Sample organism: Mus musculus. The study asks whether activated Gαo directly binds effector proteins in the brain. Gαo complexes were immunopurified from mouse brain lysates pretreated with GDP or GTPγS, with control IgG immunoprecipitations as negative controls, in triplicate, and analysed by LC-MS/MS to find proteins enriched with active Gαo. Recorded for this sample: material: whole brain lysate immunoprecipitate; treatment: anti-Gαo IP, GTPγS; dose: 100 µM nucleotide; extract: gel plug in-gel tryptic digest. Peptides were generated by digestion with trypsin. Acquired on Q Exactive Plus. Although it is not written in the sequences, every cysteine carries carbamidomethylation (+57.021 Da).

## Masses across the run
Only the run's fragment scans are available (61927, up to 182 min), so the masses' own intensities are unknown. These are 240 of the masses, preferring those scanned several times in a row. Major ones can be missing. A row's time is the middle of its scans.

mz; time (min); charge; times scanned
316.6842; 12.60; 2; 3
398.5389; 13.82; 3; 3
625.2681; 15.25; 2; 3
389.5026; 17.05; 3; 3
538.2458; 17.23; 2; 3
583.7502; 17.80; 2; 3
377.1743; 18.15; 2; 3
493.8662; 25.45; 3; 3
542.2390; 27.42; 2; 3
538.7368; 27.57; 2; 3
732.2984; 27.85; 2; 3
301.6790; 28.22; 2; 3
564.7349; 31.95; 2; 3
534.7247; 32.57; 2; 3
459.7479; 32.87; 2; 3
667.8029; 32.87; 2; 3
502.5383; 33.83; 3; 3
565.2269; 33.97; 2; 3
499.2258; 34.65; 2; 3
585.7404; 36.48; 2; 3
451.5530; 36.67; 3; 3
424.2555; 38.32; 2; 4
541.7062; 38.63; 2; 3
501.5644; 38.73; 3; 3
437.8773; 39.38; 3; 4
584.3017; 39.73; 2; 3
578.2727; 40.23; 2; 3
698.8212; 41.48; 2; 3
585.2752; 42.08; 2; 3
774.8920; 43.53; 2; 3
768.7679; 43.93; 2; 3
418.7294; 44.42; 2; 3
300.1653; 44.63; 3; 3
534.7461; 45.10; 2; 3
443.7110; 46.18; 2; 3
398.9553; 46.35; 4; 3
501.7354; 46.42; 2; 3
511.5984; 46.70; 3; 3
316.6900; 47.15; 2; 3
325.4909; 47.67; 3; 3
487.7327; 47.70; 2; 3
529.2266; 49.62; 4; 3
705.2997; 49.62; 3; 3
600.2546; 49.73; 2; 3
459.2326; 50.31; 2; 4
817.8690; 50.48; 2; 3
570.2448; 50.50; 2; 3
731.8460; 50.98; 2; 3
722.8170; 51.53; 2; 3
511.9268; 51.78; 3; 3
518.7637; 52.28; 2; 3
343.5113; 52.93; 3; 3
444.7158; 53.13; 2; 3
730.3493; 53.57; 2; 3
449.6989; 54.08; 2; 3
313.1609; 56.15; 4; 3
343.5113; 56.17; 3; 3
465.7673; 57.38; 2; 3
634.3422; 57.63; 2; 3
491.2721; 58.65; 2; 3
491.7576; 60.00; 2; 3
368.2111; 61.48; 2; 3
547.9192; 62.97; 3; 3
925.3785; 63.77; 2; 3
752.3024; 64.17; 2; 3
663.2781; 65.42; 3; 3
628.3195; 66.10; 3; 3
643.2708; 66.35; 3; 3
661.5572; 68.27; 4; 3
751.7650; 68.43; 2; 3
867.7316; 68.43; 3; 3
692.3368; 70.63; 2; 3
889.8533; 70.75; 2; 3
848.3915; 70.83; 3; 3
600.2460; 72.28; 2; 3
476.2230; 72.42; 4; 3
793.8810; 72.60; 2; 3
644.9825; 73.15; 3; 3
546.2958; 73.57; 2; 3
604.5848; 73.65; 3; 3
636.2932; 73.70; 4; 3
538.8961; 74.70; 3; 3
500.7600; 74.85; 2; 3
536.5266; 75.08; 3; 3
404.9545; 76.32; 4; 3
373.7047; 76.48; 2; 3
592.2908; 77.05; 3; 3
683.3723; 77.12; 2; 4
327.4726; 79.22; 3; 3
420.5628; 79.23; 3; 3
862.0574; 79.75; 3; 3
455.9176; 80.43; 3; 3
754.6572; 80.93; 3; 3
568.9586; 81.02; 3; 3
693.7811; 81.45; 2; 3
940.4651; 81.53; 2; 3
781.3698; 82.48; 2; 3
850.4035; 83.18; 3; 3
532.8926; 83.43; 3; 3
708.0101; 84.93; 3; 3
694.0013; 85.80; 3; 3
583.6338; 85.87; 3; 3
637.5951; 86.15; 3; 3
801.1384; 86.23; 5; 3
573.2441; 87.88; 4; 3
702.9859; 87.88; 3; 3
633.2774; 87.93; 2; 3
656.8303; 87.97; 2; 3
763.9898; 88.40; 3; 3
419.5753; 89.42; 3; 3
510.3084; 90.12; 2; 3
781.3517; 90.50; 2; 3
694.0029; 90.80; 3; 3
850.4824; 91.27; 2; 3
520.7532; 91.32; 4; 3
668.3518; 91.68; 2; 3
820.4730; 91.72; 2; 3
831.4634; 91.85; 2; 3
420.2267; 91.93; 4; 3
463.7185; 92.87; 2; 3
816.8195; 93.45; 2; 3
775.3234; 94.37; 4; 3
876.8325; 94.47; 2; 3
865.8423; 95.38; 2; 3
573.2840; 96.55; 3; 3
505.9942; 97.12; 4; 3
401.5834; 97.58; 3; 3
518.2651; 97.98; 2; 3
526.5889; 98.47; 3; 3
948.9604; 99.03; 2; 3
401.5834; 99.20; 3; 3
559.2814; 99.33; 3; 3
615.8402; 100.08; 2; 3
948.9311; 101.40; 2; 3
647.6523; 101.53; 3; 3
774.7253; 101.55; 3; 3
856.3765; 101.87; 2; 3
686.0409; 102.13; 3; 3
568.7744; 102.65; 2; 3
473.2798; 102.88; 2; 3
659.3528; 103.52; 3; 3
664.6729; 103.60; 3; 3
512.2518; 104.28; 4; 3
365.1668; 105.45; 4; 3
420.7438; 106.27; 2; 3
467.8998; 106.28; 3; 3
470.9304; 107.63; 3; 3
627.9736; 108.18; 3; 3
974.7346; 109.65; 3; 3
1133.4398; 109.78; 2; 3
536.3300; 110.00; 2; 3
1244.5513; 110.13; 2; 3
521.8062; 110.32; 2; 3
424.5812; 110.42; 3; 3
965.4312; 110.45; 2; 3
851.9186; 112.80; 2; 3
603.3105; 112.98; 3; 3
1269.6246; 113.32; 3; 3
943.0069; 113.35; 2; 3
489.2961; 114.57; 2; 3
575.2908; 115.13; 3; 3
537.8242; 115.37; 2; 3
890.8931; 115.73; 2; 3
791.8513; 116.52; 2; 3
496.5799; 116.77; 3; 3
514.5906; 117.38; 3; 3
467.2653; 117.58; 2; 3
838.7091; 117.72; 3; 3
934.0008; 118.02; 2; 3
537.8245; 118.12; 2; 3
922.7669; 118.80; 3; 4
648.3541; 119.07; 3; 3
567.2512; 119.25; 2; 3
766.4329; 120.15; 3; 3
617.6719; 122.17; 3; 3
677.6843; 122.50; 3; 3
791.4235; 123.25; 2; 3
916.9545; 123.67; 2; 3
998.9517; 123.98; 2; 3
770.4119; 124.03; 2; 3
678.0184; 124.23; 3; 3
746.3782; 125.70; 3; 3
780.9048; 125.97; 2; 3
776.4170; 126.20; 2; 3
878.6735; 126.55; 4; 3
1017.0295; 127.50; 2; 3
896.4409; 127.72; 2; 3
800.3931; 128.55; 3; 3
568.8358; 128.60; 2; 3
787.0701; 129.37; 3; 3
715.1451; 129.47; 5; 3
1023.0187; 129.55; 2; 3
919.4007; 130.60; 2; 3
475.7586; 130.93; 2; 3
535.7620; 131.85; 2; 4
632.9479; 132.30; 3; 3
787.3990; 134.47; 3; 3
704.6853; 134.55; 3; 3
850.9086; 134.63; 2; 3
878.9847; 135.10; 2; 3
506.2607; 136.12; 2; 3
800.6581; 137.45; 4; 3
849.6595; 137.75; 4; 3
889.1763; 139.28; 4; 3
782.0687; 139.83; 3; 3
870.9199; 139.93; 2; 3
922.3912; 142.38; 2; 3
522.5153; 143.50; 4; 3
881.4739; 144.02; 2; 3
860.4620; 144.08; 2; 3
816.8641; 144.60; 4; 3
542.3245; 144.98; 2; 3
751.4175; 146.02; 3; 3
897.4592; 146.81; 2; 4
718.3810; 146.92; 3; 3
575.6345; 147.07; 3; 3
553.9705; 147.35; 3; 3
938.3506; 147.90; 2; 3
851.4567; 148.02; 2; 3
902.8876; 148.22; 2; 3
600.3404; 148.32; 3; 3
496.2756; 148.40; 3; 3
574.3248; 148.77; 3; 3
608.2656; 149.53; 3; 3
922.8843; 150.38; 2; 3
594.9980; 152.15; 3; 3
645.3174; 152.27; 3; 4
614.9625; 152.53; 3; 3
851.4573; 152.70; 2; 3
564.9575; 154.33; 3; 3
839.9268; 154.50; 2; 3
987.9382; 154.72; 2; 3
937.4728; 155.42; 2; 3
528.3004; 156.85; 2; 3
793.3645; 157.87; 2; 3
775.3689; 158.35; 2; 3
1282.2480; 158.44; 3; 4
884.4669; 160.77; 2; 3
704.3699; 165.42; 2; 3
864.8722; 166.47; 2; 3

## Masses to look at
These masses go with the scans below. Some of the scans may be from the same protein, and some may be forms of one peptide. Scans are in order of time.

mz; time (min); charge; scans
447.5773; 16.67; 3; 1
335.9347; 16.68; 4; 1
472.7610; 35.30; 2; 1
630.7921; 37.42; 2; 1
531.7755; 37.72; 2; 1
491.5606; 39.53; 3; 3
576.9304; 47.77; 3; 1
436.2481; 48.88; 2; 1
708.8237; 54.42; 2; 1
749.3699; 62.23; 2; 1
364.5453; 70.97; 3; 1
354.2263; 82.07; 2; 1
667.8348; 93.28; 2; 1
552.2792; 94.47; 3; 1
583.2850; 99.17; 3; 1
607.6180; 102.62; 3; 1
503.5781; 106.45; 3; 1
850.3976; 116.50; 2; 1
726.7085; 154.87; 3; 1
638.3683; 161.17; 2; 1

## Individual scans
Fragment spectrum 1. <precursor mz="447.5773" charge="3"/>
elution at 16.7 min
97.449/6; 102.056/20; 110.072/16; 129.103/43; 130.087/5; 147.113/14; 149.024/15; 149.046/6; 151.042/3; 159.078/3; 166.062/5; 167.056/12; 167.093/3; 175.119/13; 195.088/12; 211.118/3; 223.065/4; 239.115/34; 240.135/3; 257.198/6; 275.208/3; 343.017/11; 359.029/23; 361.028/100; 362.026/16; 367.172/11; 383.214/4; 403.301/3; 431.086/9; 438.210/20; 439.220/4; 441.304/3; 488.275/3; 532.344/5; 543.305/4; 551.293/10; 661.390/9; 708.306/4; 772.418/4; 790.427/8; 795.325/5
Fragment matches:
147.113 y1 +K
275.208 y2 +K
403.301 y3 +K
532.344 y4 +E
661.390 y5 +E
790.427 y6 +E
239.115 b2 +TH
367.172 b3 +Q
438.210 b4 +A
551.293 b5 +L
129.103 y1-H2O
130.087 y1-NH3
257.198 y2-H2O
772.418 y6-H2O
211.118 a2
102.056 Imm-E
110.072 Imm-H
Best hit: THQALEEEKKK
Reliability: 0.99

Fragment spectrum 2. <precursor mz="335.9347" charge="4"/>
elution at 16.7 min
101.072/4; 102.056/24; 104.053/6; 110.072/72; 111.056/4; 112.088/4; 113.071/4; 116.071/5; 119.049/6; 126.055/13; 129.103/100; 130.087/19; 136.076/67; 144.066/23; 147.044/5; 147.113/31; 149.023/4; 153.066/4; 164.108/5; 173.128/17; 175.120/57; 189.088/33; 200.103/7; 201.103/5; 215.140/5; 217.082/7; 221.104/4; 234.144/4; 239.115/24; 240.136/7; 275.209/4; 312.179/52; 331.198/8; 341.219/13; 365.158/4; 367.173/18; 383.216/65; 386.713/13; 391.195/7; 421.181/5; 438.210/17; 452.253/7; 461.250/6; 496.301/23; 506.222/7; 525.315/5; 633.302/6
The same neutral mass as scan 1, at another charge and at about the same time. Recurring here: that scan's b2, b3, b4, y1 and y2.
Fragment matches:
147.113 y1 +K
275.209 y2 +K
331.198 y5++ +EEK
239.115 b2 +TH
367.173 b3 +Q
438.210 b4 +A
129.103 y1-H2O
130.087 y1-NH3
386.713 y6-H2O++
221.104 b2-H2O
111.056 b2-H2O++
421.181 b4-NH3
101.072 Imm-Q
102.056 Imm-E
110.072 Imm-H
Best hit: THQALEEEKKK
Reliability: 0.99

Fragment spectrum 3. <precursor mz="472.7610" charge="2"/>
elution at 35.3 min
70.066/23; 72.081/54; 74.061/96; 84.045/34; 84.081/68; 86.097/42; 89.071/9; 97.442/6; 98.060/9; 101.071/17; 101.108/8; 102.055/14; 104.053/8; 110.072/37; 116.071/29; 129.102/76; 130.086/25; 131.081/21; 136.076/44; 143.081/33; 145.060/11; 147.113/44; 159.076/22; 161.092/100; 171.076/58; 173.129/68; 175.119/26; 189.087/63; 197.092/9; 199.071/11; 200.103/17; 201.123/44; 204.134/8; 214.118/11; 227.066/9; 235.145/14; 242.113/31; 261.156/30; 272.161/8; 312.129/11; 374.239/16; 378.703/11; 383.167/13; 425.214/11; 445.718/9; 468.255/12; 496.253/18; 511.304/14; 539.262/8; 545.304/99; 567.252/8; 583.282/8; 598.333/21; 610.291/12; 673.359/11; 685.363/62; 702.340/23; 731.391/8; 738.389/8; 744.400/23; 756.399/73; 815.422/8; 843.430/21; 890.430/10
Fragment matches:
175.119 y1 +R
545.304 y5
673.359 y6 +Q
744.400 y7 +A
201.123 b2 +SL
272.161 b3 +A
173.129 a2
70.066 Imm-P
74.061 Imm-T
84.045 Imm-Q-NH3
86.097 Imm-L/I
101.071 Imm-Q
Best hit: SLAQPATTR
Reliability: 0.99

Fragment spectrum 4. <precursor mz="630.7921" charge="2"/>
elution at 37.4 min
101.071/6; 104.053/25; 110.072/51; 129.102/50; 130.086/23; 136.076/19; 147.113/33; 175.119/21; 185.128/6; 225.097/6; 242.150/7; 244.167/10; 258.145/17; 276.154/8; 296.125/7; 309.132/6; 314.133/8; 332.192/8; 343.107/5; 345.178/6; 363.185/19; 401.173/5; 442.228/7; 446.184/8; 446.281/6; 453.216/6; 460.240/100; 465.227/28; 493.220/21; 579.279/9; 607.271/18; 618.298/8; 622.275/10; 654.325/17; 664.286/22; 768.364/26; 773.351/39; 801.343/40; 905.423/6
Fragment matches:
147.113 y1 +K
276.154 y2 +E
363.185 y3 +S
460.240 y4 +P
654.325 y6 +GH
768.364 y7 +N
905.423 y8 +H
453.216 y8++
493.220 b4
607.271 b5 +N
664.286 b6 +G
801.343 b7 +H
401.173 b7++
129.102 y1-H2O
130.086 y1-NH3
258.145 y2-H2O
345.178 y3-H2O
442.228 y4-H2O
579.279 y5-H2O
465.227 a4
773.351 a7
622.275 prec-NH3++
296.125 internal PSE-H2O
309.132 internal HNG
314.133 internal PSE
101.071 Imm-Q
104.053 Imm-M
110.072 Imm-H
Best hit: [Gln->pyro-Glu]-QLMHNGHPSEK
Reliability: 0.99

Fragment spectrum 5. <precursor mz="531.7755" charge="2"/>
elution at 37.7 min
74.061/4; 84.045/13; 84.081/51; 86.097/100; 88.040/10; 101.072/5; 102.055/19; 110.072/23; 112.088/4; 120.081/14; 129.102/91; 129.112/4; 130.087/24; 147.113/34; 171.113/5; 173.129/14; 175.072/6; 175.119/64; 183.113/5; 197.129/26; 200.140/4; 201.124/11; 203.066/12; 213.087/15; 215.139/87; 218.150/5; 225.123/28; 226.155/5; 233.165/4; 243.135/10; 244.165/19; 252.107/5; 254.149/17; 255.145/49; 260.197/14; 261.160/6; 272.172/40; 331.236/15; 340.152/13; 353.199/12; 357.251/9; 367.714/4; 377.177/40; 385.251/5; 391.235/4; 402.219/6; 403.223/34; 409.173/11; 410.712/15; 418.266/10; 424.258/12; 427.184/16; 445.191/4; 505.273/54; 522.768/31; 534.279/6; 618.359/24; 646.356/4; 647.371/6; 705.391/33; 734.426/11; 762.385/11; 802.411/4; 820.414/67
Fragment matches:
175.119 y1 +R
377.177 y3 +SD
505.273 y4 +K
618.359 y5 +L
705.391 y6 +S
353.199 y6++
820.414 y7 +D
410.712 y7++
243.135 b2 +EL
445.191 b4 +DS
802.411 y7-H2O
225.123 b2-H2O
340.152 b3-H2O
427.184 b4-H2O
102.055 a1
215.139 a2
522.768 prec-H2O++
173.129 internal SL-CO
175.072 internal DS-CO
183.113 internal SL-H2O
201.124 internal SL
203.066 internal DS
84.045 Imm-E-H2O
84.081 Imm-K-NH3
86.097 Imm-L/I
88.040 Imm-D
112.088 Imm-R-NH3
129.112 Imm-R
Best hit: ELDSLKSDR
Reliability: 0.99

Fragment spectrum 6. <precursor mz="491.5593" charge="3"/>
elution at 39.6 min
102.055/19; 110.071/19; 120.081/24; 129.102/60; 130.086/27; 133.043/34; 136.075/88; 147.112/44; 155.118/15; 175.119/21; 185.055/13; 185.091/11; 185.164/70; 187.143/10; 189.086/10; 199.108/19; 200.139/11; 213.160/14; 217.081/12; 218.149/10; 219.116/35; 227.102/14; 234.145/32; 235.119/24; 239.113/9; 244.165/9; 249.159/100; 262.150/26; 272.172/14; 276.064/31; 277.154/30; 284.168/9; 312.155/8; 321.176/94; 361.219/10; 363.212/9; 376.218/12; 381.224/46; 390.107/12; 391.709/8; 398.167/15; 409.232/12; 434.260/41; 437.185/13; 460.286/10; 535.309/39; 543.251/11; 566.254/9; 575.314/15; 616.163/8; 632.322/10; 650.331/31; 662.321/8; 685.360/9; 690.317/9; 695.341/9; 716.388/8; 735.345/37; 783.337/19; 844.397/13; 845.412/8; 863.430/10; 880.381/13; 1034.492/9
Fragment matches:
147.112 y1 +K
218.149 y2 +A
312.155 y7++
129.102 y1-H2O
130.086 y1-NH3
200.139 y2-H2O
199.108 b2-NH3
133.043 Imm-C(cam)
Best hit: KSSMCSAPSSSGSAK as its M+1 isotope
Reliability: 0.50

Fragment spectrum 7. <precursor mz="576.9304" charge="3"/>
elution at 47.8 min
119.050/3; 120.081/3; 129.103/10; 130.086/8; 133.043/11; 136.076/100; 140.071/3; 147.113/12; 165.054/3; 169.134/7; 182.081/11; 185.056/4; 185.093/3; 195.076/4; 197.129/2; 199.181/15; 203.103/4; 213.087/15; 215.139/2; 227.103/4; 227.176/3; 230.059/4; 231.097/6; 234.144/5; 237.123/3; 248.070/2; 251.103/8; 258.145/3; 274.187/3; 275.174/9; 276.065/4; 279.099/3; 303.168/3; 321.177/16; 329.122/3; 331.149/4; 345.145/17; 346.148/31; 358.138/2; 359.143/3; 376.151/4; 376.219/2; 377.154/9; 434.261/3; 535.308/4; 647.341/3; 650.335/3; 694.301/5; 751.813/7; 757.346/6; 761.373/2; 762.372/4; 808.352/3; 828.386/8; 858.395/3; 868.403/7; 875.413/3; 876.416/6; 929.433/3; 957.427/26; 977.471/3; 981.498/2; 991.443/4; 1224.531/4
Fragment matches:
147.113 y1 +K
275.174 y2 +Q
376.219 y3 +T
647.341 y5 +RD
762.372 y6 +D
977.471 y8 +SQ
1224.531 y10 +SC
694.301 y11++ +Y
751.813 y12++ +D
808.352 y13++ +L
227.176 b2 +IL
129.103 y1-H2O
130.086 y1-NH3
258.145 y2-NH3
237.123 y4-H2O++
199.181 a2
133.043 Imm-C(cam)
136.076 Imm-Y
Best hit: ILDYSCSQDRDTQK
Reliability: 0.90

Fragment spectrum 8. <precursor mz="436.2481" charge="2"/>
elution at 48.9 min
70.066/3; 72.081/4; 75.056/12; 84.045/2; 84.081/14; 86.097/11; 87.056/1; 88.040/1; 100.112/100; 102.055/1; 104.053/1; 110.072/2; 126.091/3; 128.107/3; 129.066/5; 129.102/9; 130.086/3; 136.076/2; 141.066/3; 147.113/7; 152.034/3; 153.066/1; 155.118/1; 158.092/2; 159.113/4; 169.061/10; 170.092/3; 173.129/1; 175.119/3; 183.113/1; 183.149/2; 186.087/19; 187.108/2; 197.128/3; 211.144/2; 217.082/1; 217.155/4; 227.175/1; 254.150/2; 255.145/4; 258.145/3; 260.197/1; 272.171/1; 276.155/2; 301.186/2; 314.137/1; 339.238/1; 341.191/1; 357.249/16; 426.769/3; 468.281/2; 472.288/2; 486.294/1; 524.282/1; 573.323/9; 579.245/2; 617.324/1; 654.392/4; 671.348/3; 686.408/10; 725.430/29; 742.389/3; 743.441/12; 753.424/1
Fragment matches:
147.113 y1 +K
260.197 y2 +L
357.249 y3 +P
486.294 y4 +E
573.323 y5 +S
686.408 y6 +I
186.087 b2 +GQ
129.102 y1-H2O
130.086 y1-NH3
339.238 y3-H2O
468.281 y4-H2O
169.061 b2-NH3
158.092 a2
314.137 internal SEP
70.066 Imm-P
84.045 Imm-E-H2O
84.081 Imm-K-NH3
86.097 Imm-L/I
102.055 Imm-E
Best hit: GQISEPLK
Reliability: 0.99

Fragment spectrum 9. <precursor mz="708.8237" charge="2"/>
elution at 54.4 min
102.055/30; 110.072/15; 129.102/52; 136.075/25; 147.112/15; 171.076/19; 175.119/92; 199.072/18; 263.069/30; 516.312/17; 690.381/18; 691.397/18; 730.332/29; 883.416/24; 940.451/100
Fragment matches:
175.119 y1 +R
516.312 y4 +EVI
883.416 y7 +HDD
940.451 y8 +G
263.069 b2 +M[Oxidation]D
199.072 b2-CH4SO
102.055 Imm-E
110.072 Imm-H
Best hit: M[Oxidation]DTIGHDDEVIR
Reliability: 0.90

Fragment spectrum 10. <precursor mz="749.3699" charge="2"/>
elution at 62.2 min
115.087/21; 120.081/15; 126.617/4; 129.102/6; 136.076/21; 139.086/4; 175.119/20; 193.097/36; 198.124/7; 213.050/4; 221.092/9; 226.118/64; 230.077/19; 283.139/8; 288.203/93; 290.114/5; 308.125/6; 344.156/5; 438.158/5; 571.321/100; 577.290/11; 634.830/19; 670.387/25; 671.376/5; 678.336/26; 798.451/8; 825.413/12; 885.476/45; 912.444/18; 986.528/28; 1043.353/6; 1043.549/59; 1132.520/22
Fragment matches:
175.119 y1 +R
288.203 y2 +L
571.321 y5 +PAD
670.387 y6 +V
798.451 y7 +Q
885.476 y8 +S
986.528 y9 +T
1043.549 y10 +G
634.830 y12++ +PQ
230.077 b2 +DN
213.050 b2-NH3
438.158 b4-NH3
198.124 internal PQ-CO
226.118 internal PQ
283.139 internal PQG
Best hit: DNPQGTSQVPADLR
Reliability: 0.99

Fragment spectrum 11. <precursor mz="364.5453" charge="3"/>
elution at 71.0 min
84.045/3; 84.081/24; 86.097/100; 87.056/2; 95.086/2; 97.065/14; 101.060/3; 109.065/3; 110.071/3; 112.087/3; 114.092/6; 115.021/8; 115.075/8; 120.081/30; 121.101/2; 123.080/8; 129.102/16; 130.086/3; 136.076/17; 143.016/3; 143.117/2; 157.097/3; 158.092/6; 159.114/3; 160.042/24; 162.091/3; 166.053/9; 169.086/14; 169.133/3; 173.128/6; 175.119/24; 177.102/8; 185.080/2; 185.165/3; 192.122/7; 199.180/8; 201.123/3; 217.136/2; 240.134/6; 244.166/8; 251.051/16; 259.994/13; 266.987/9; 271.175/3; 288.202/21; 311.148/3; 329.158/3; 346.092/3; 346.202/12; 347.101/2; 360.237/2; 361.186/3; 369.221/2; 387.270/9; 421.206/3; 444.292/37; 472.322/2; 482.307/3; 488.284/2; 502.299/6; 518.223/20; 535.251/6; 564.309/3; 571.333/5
Fragment matches:
175.119 y1 +R
288.202 y2 +L
387.270 y3 +V
444.292 y4 +G
421.206 b3 +KEY
535.251 b4 +N
158.092 y1-NH3
271.175 y2-NH3
240.134 b2-H2O
518.223 b4-NH3
129.102 internal GV-CO
157.097 internal GV
84.045 Imm-E-H2O
84.081 Imm-K-NH3
86.097 Imm-L/I
87.056 Imm-N
112.087 Imm-R-NH3
136.076 Imm-Y
Best hit: KEYNIGVLR
Reliability: 0.99

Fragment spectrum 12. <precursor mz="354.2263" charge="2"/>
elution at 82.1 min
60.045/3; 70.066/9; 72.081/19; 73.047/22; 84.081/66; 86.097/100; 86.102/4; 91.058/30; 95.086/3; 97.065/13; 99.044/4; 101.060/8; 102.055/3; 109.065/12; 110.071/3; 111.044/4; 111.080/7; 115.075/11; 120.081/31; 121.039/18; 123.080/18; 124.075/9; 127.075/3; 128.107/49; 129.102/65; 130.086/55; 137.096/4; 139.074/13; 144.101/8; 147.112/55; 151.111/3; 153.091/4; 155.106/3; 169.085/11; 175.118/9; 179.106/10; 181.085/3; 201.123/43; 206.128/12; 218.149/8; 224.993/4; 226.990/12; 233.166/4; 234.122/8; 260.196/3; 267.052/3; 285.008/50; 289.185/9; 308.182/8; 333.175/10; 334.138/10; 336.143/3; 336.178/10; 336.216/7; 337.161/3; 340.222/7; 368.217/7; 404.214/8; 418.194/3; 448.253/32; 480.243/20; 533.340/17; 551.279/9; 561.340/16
Fragment matches: -
Best hit: no confident match

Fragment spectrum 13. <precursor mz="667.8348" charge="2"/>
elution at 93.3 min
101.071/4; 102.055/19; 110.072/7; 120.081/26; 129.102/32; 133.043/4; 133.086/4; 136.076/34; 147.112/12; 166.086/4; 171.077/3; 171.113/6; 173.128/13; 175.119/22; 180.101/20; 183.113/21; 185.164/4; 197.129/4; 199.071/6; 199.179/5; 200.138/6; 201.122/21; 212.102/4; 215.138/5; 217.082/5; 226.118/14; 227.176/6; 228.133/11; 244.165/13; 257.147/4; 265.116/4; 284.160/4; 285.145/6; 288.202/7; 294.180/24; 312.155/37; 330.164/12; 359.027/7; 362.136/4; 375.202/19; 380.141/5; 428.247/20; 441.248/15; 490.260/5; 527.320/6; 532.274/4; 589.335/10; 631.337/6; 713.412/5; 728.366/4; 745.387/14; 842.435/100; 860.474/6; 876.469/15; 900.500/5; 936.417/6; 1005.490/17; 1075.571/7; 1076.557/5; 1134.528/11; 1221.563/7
Fragment matches:
175.119 y1 +R
288.202 y2 +L
532.274 y4 +DE
631.337 y5 +V
745.387 y6 +N
842.435 y7 +P
1005.490 y8 +Y
1134.528 y9 +E
1221.563 y10 +S
201.122 b2 +LS
330.164 b3 +E
728.366 y6-NH3
183.113 b2-H2O
312.155 b3-H2O
173.128 a2
199.071 internal SE-H2O
212.102 internal PN
217.082 internal SE
362.136 internal SEY-H2O
380.141 internal SEY
102.055 Imm-E
136.076 Imm-Y
Best hit: LSEYPNVDELR
Reliability: 0.99

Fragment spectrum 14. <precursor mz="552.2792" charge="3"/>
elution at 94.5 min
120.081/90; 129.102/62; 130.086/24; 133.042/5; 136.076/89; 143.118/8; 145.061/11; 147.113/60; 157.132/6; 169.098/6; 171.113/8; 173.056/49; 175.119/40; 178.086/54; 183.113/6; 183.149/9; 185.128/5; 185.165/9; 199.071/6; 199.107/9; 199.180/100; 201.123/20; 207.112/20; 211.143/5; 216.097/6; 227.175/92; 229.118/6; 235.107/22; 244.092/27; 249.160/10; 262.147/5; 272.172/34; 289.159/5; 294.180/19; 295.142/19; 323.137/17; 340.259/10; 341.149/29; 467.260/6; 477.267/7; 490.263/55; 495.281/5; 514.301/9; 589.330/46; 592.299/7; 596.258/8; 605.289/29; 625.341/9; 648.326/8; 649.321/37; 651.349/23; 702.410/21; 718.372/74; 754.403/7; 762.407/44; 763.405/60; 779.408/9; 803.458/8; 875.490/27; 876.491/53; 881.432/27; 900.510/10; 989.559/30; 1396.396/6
Fragment matches:
175.119 y1 +R
272.172 y2 +P
514.301 y4 +LE
651.349 y5 +H
779.408 y6 +Q
989.559 y8 +PL
495.281 y8++
589.330 y10++ +TS
173.056 b2 +DG
244.092 b3 +A
875.490 y7-NH3
145.061 a2
216.097 a3
136.076 Imm-Y
Best hit: DGAYATSPLQHLEPR
Reliability: 0.99

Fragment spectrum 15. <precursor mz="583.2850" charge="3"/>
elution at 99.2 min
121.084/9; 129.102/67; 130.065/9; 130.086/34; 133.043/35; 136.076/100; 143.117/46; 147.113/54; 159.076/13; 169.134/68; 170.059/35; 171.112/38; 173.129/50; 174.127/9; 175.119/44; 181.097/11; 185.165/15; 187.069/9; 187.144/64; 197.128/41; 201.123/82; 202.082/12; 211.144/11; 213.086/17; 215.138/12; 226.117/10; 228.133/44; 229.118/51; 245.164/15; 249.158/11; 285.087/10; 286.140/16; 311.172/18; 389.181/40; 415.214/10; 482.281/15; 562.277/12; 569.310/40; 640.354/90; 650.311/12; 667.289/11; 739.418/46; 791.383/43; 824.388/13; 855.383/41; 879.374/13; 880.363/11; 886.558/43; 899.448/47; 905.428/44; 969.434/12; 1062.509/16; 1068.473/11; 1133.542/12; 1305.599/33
Fragment matches:
175.119 y1 +R
482.281 y4 +GLH
569.310 y5 +S
640.354 y6 +A
739.418 y7 +V
899.448 y8 +C
1062.509 y9 +Y
1133.542 y10 +A
1305.599 y12 +GD
229.118 b2 +VE
201.123 a2
286.140 internal IGD
133.043 Imm-C(cam)
136.076 Imm-Y
Best hit: VETIGDAYCVASGLHR
Reliability: 0.99

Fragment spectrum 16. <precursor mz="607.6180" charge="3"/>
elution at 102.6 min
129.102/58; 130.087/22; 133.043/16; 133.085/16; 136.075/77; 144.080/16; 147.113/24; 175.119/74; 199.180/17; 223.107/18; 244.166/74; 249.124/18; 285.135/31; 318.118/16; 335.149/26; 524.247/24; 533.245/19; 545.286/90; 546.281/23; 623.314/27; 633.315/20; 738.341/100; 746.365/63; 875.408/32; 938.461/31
Fragment matches:
175.119 y1 +R
335.149 y2 +C
545.286 y4 +PL
746.365 y6 +SN
285.135 b2 +FH
533.245 b4 +TF
875.408 b7 +VQD
318.118 y2-NH3
133.043 Imm-C(cam)
Best hit: FHTFVQDAESNPLCR
Reliability: 0.99

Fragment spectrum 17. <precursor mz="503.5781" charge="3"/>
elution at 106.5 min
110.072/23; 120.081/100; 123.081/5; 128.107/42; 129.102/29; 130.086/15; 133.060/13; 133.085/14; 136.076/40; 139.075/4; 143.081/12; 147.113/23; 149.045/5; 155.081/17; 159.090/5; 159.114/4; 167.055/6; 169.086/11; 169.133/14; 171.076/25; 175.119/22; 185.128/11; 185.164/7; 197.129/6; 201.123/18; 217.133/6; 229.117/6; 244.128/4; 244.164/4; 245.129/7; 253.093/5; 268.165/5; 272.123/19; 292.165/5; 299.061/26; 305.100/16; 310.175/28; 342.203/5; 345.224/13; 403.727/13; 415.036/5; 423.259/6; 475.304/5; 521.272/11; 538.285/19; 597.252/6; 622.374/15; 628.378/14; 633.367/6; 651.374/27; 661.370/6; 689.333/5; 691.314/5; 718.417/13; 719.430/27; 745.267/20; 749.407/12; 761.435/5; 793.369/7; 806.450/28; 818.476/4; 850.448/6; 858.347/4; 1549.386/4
Fragment matches:
147.113 y1 +K
310.175 y2 +Y
423.259 y3 +I
538.285 y4 +D
651.374 y5 +L
745.267 b6
858.347 b7 +L
129.102 y1-H2O
130.086 y1-NH3
292.165 y2-H2O
633.367 y5-H2O
342.203 internal LLD
110.072 Imm-H
120.081 Imm-F
136.076 Imm-Y
Best hit: FDHQCGLLDIYK
Reliability: 0.99

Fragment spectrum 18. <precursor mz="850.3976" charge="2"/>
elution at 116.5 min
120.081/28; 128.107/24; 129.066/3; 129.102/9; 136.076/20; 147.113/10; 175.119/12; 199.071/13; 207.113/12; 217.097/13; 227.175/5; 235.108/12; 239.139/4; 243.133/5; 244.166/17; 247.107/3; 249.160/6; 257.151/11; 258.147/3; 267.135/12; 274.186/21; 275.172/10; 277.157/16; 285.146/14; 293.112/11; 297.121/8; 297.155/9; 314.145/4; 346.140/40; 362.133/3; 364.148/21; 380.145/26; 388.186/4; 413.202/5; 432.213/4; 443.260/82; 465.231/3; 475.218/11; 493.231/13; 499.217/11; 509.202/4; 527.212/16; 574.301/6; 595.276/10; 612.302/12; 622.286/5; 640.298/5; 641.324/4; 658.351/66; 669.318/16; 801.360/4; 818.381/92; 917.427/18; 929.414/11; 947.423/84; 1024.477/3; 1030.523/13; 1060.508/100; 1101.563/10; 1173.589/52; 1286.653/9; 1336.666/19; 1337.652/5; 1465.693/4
Fragment matches:
175.119 y1 +R
274.186 y2 +V
658.351 y6
818.381 y7 +C
947.423 y8 +E
1060.508 y9 +L
1173.589 y10 +L
1336.666 y11 +Y
1465.693 y12 +E
235.108 b2 +FS
364.148 b3 +E
527.212 b4 +Y
640.298 b5 +L
641.324 y6-NH3
801.360 y7-NH3
929.414 y8-H2O
217.097 b2-H2O
346.140 b3-H2O
509.202 b4-H2O
622.286 b5-H2O
207.113 a2
499.217 a4
612.302 a5
227.175 internal LL
243.133 internal LE
249.160 internal YL-CO
277.157 internal YL
293.112 internal EY
362.133 internal SEY-H2O
380.145 internal SEY
493.231 internal SEYL
120.081 Imm-F
136.076 Imm-Y
Best hit: FSEYLLECPSAEVR
Reliability: 0.90

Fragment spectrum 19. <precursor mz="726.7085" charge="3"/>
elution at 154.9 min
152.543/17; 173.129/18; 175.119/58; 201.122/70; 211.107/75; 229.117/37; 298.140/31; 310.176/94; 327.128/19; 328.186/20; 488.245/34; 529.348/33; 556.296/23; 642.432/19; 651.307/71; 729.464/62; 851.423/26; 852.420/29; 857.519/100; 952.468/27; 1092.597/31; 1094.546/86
Fragment matches:
175.119 y1 +R
488.245 y4 +SPE
651.307 y5 +Y
851.423 y7 +SL
952.468 y8 +T
1094.546 y10 +AA
229.117 b2 +[Acetyl]-VS
328.186 b3 +V
556.296 b5 +VE
211.107 b2-H2O
310.176 b3-H2O
201.122 a2
Best hit: [Acetyl]-VSVVEPGNFIAATSLYSPER
Reliability: 0.40

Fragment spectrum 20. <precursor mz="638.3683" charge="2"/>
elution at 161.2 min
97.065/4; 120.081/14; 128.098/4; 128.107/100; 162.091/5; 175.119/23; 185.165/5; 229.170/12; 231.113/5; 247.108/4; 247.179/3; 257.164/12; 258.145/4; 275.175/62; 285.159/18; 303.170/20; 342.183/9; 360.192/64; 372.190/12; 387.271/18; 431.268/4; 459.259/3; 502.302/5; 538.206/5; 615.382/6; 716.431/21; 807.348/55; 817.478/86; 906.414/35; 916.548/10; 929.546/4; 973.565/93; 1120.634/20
Fragment matches:
175.119 y1 +R
387.271 y3 +IV
502.302 y4 +D
615.382 y5 +L
716.431 y6 +T
817.478 y7 +T
916.548 y8 +V
973.565 y9 +G
1120.634 y10 +F
303.170 b2 +[Acetyl]-IF
360.192 b3 +G
459.259 b4 +V
257.164 y2-NH3
285.159 b2-H2O
342.183 b3-H2O
128.107 a1
275.175 a2
431.268 a4
258.145 internal GVT
120.081 Imm-F
Best hit: [Acetyl]-IFGVTTLDIVR
Reliability: 0.85

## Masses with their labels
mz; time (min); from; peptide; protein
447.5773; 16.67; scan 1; THQALEEEKKK; Gucy1a2
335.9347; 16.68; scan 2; THQALEEEKKK; Gucy1a2
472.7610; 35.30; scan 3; SLAQPATTR; Mtss2
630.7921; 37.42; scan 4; [Gln->pyro-Glu]-QLMHNGHPSEK; Sptbn1
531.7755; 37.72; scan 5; ELDSLKSDR; Bdh1
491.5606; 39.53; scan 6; KSSMCSAPSSSGSAK as its M+1 isotope (only a guess); Mtss2, if the peptide is right
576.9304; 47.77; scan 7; ILDYSCSQDRDTQK; Usp9x (or a close relative)
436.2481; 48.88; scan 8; GQISEPLK; Hk1
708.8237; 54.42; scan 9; M[Oxidation]DTIGHDDEVIR; Usp9x
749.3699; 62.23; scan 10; DNPQGTSQVPADLR; Gucy1a2
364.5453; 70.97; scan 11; KEYNIGVLR; Usp9x
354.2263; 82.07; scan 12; no label; -
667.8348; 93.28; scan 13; LSEYPNVDELR; Arhgef12
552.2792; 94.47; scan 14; DGAYATSPLQHLEPR; RIKEN cDNA B630019K06 gene (Q7TNS5)
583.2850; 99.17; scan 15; VETIGDAYCVASGLHR; Gucy1a2
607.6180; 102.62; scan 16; FHTFVQDAESNPLCR; Arhgef12
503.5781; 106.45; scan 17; FDHQCGLLDIYK; Gucy1a2
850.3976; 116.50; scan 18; FSEYLLECPSAEVR; Usp9x
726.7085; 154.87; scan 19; [Acetyl]-VSVVEPGNFIAATSLYSPER (only a guess); Bdh1, if the peptide is right
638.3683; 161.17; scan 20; [Acetyl]-IFGVTTLDIVR; Mdh2

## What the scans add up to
- Scans 1, 2, 10, 15 and 17: 4 peptides of Guanylate cyclase soluble subunit alpha-2 (Gucy1a2, F8VQK3). These scans cover residues 302-315, 477-487 and 551-578 of its 730 residues.
- Scans 7, 9, 11 and 18: 4 peptides of Ubiquitin carboxyl-terminal hydrolase 9X (Usp9x, P70398). These scans cover residues 535-548, 1637-1645, 1956-1967 and 2100-2113 of its 2559 residues. 1 of the peptides could also come from a close relative.
- Scans 13 and 16: 2 peptides of Rho guanine nucleotide exchange factor 12 (Arhgef12, Q8R4H2). These scans cover residues 908-922 and 1001-1011 of its 1543 residues.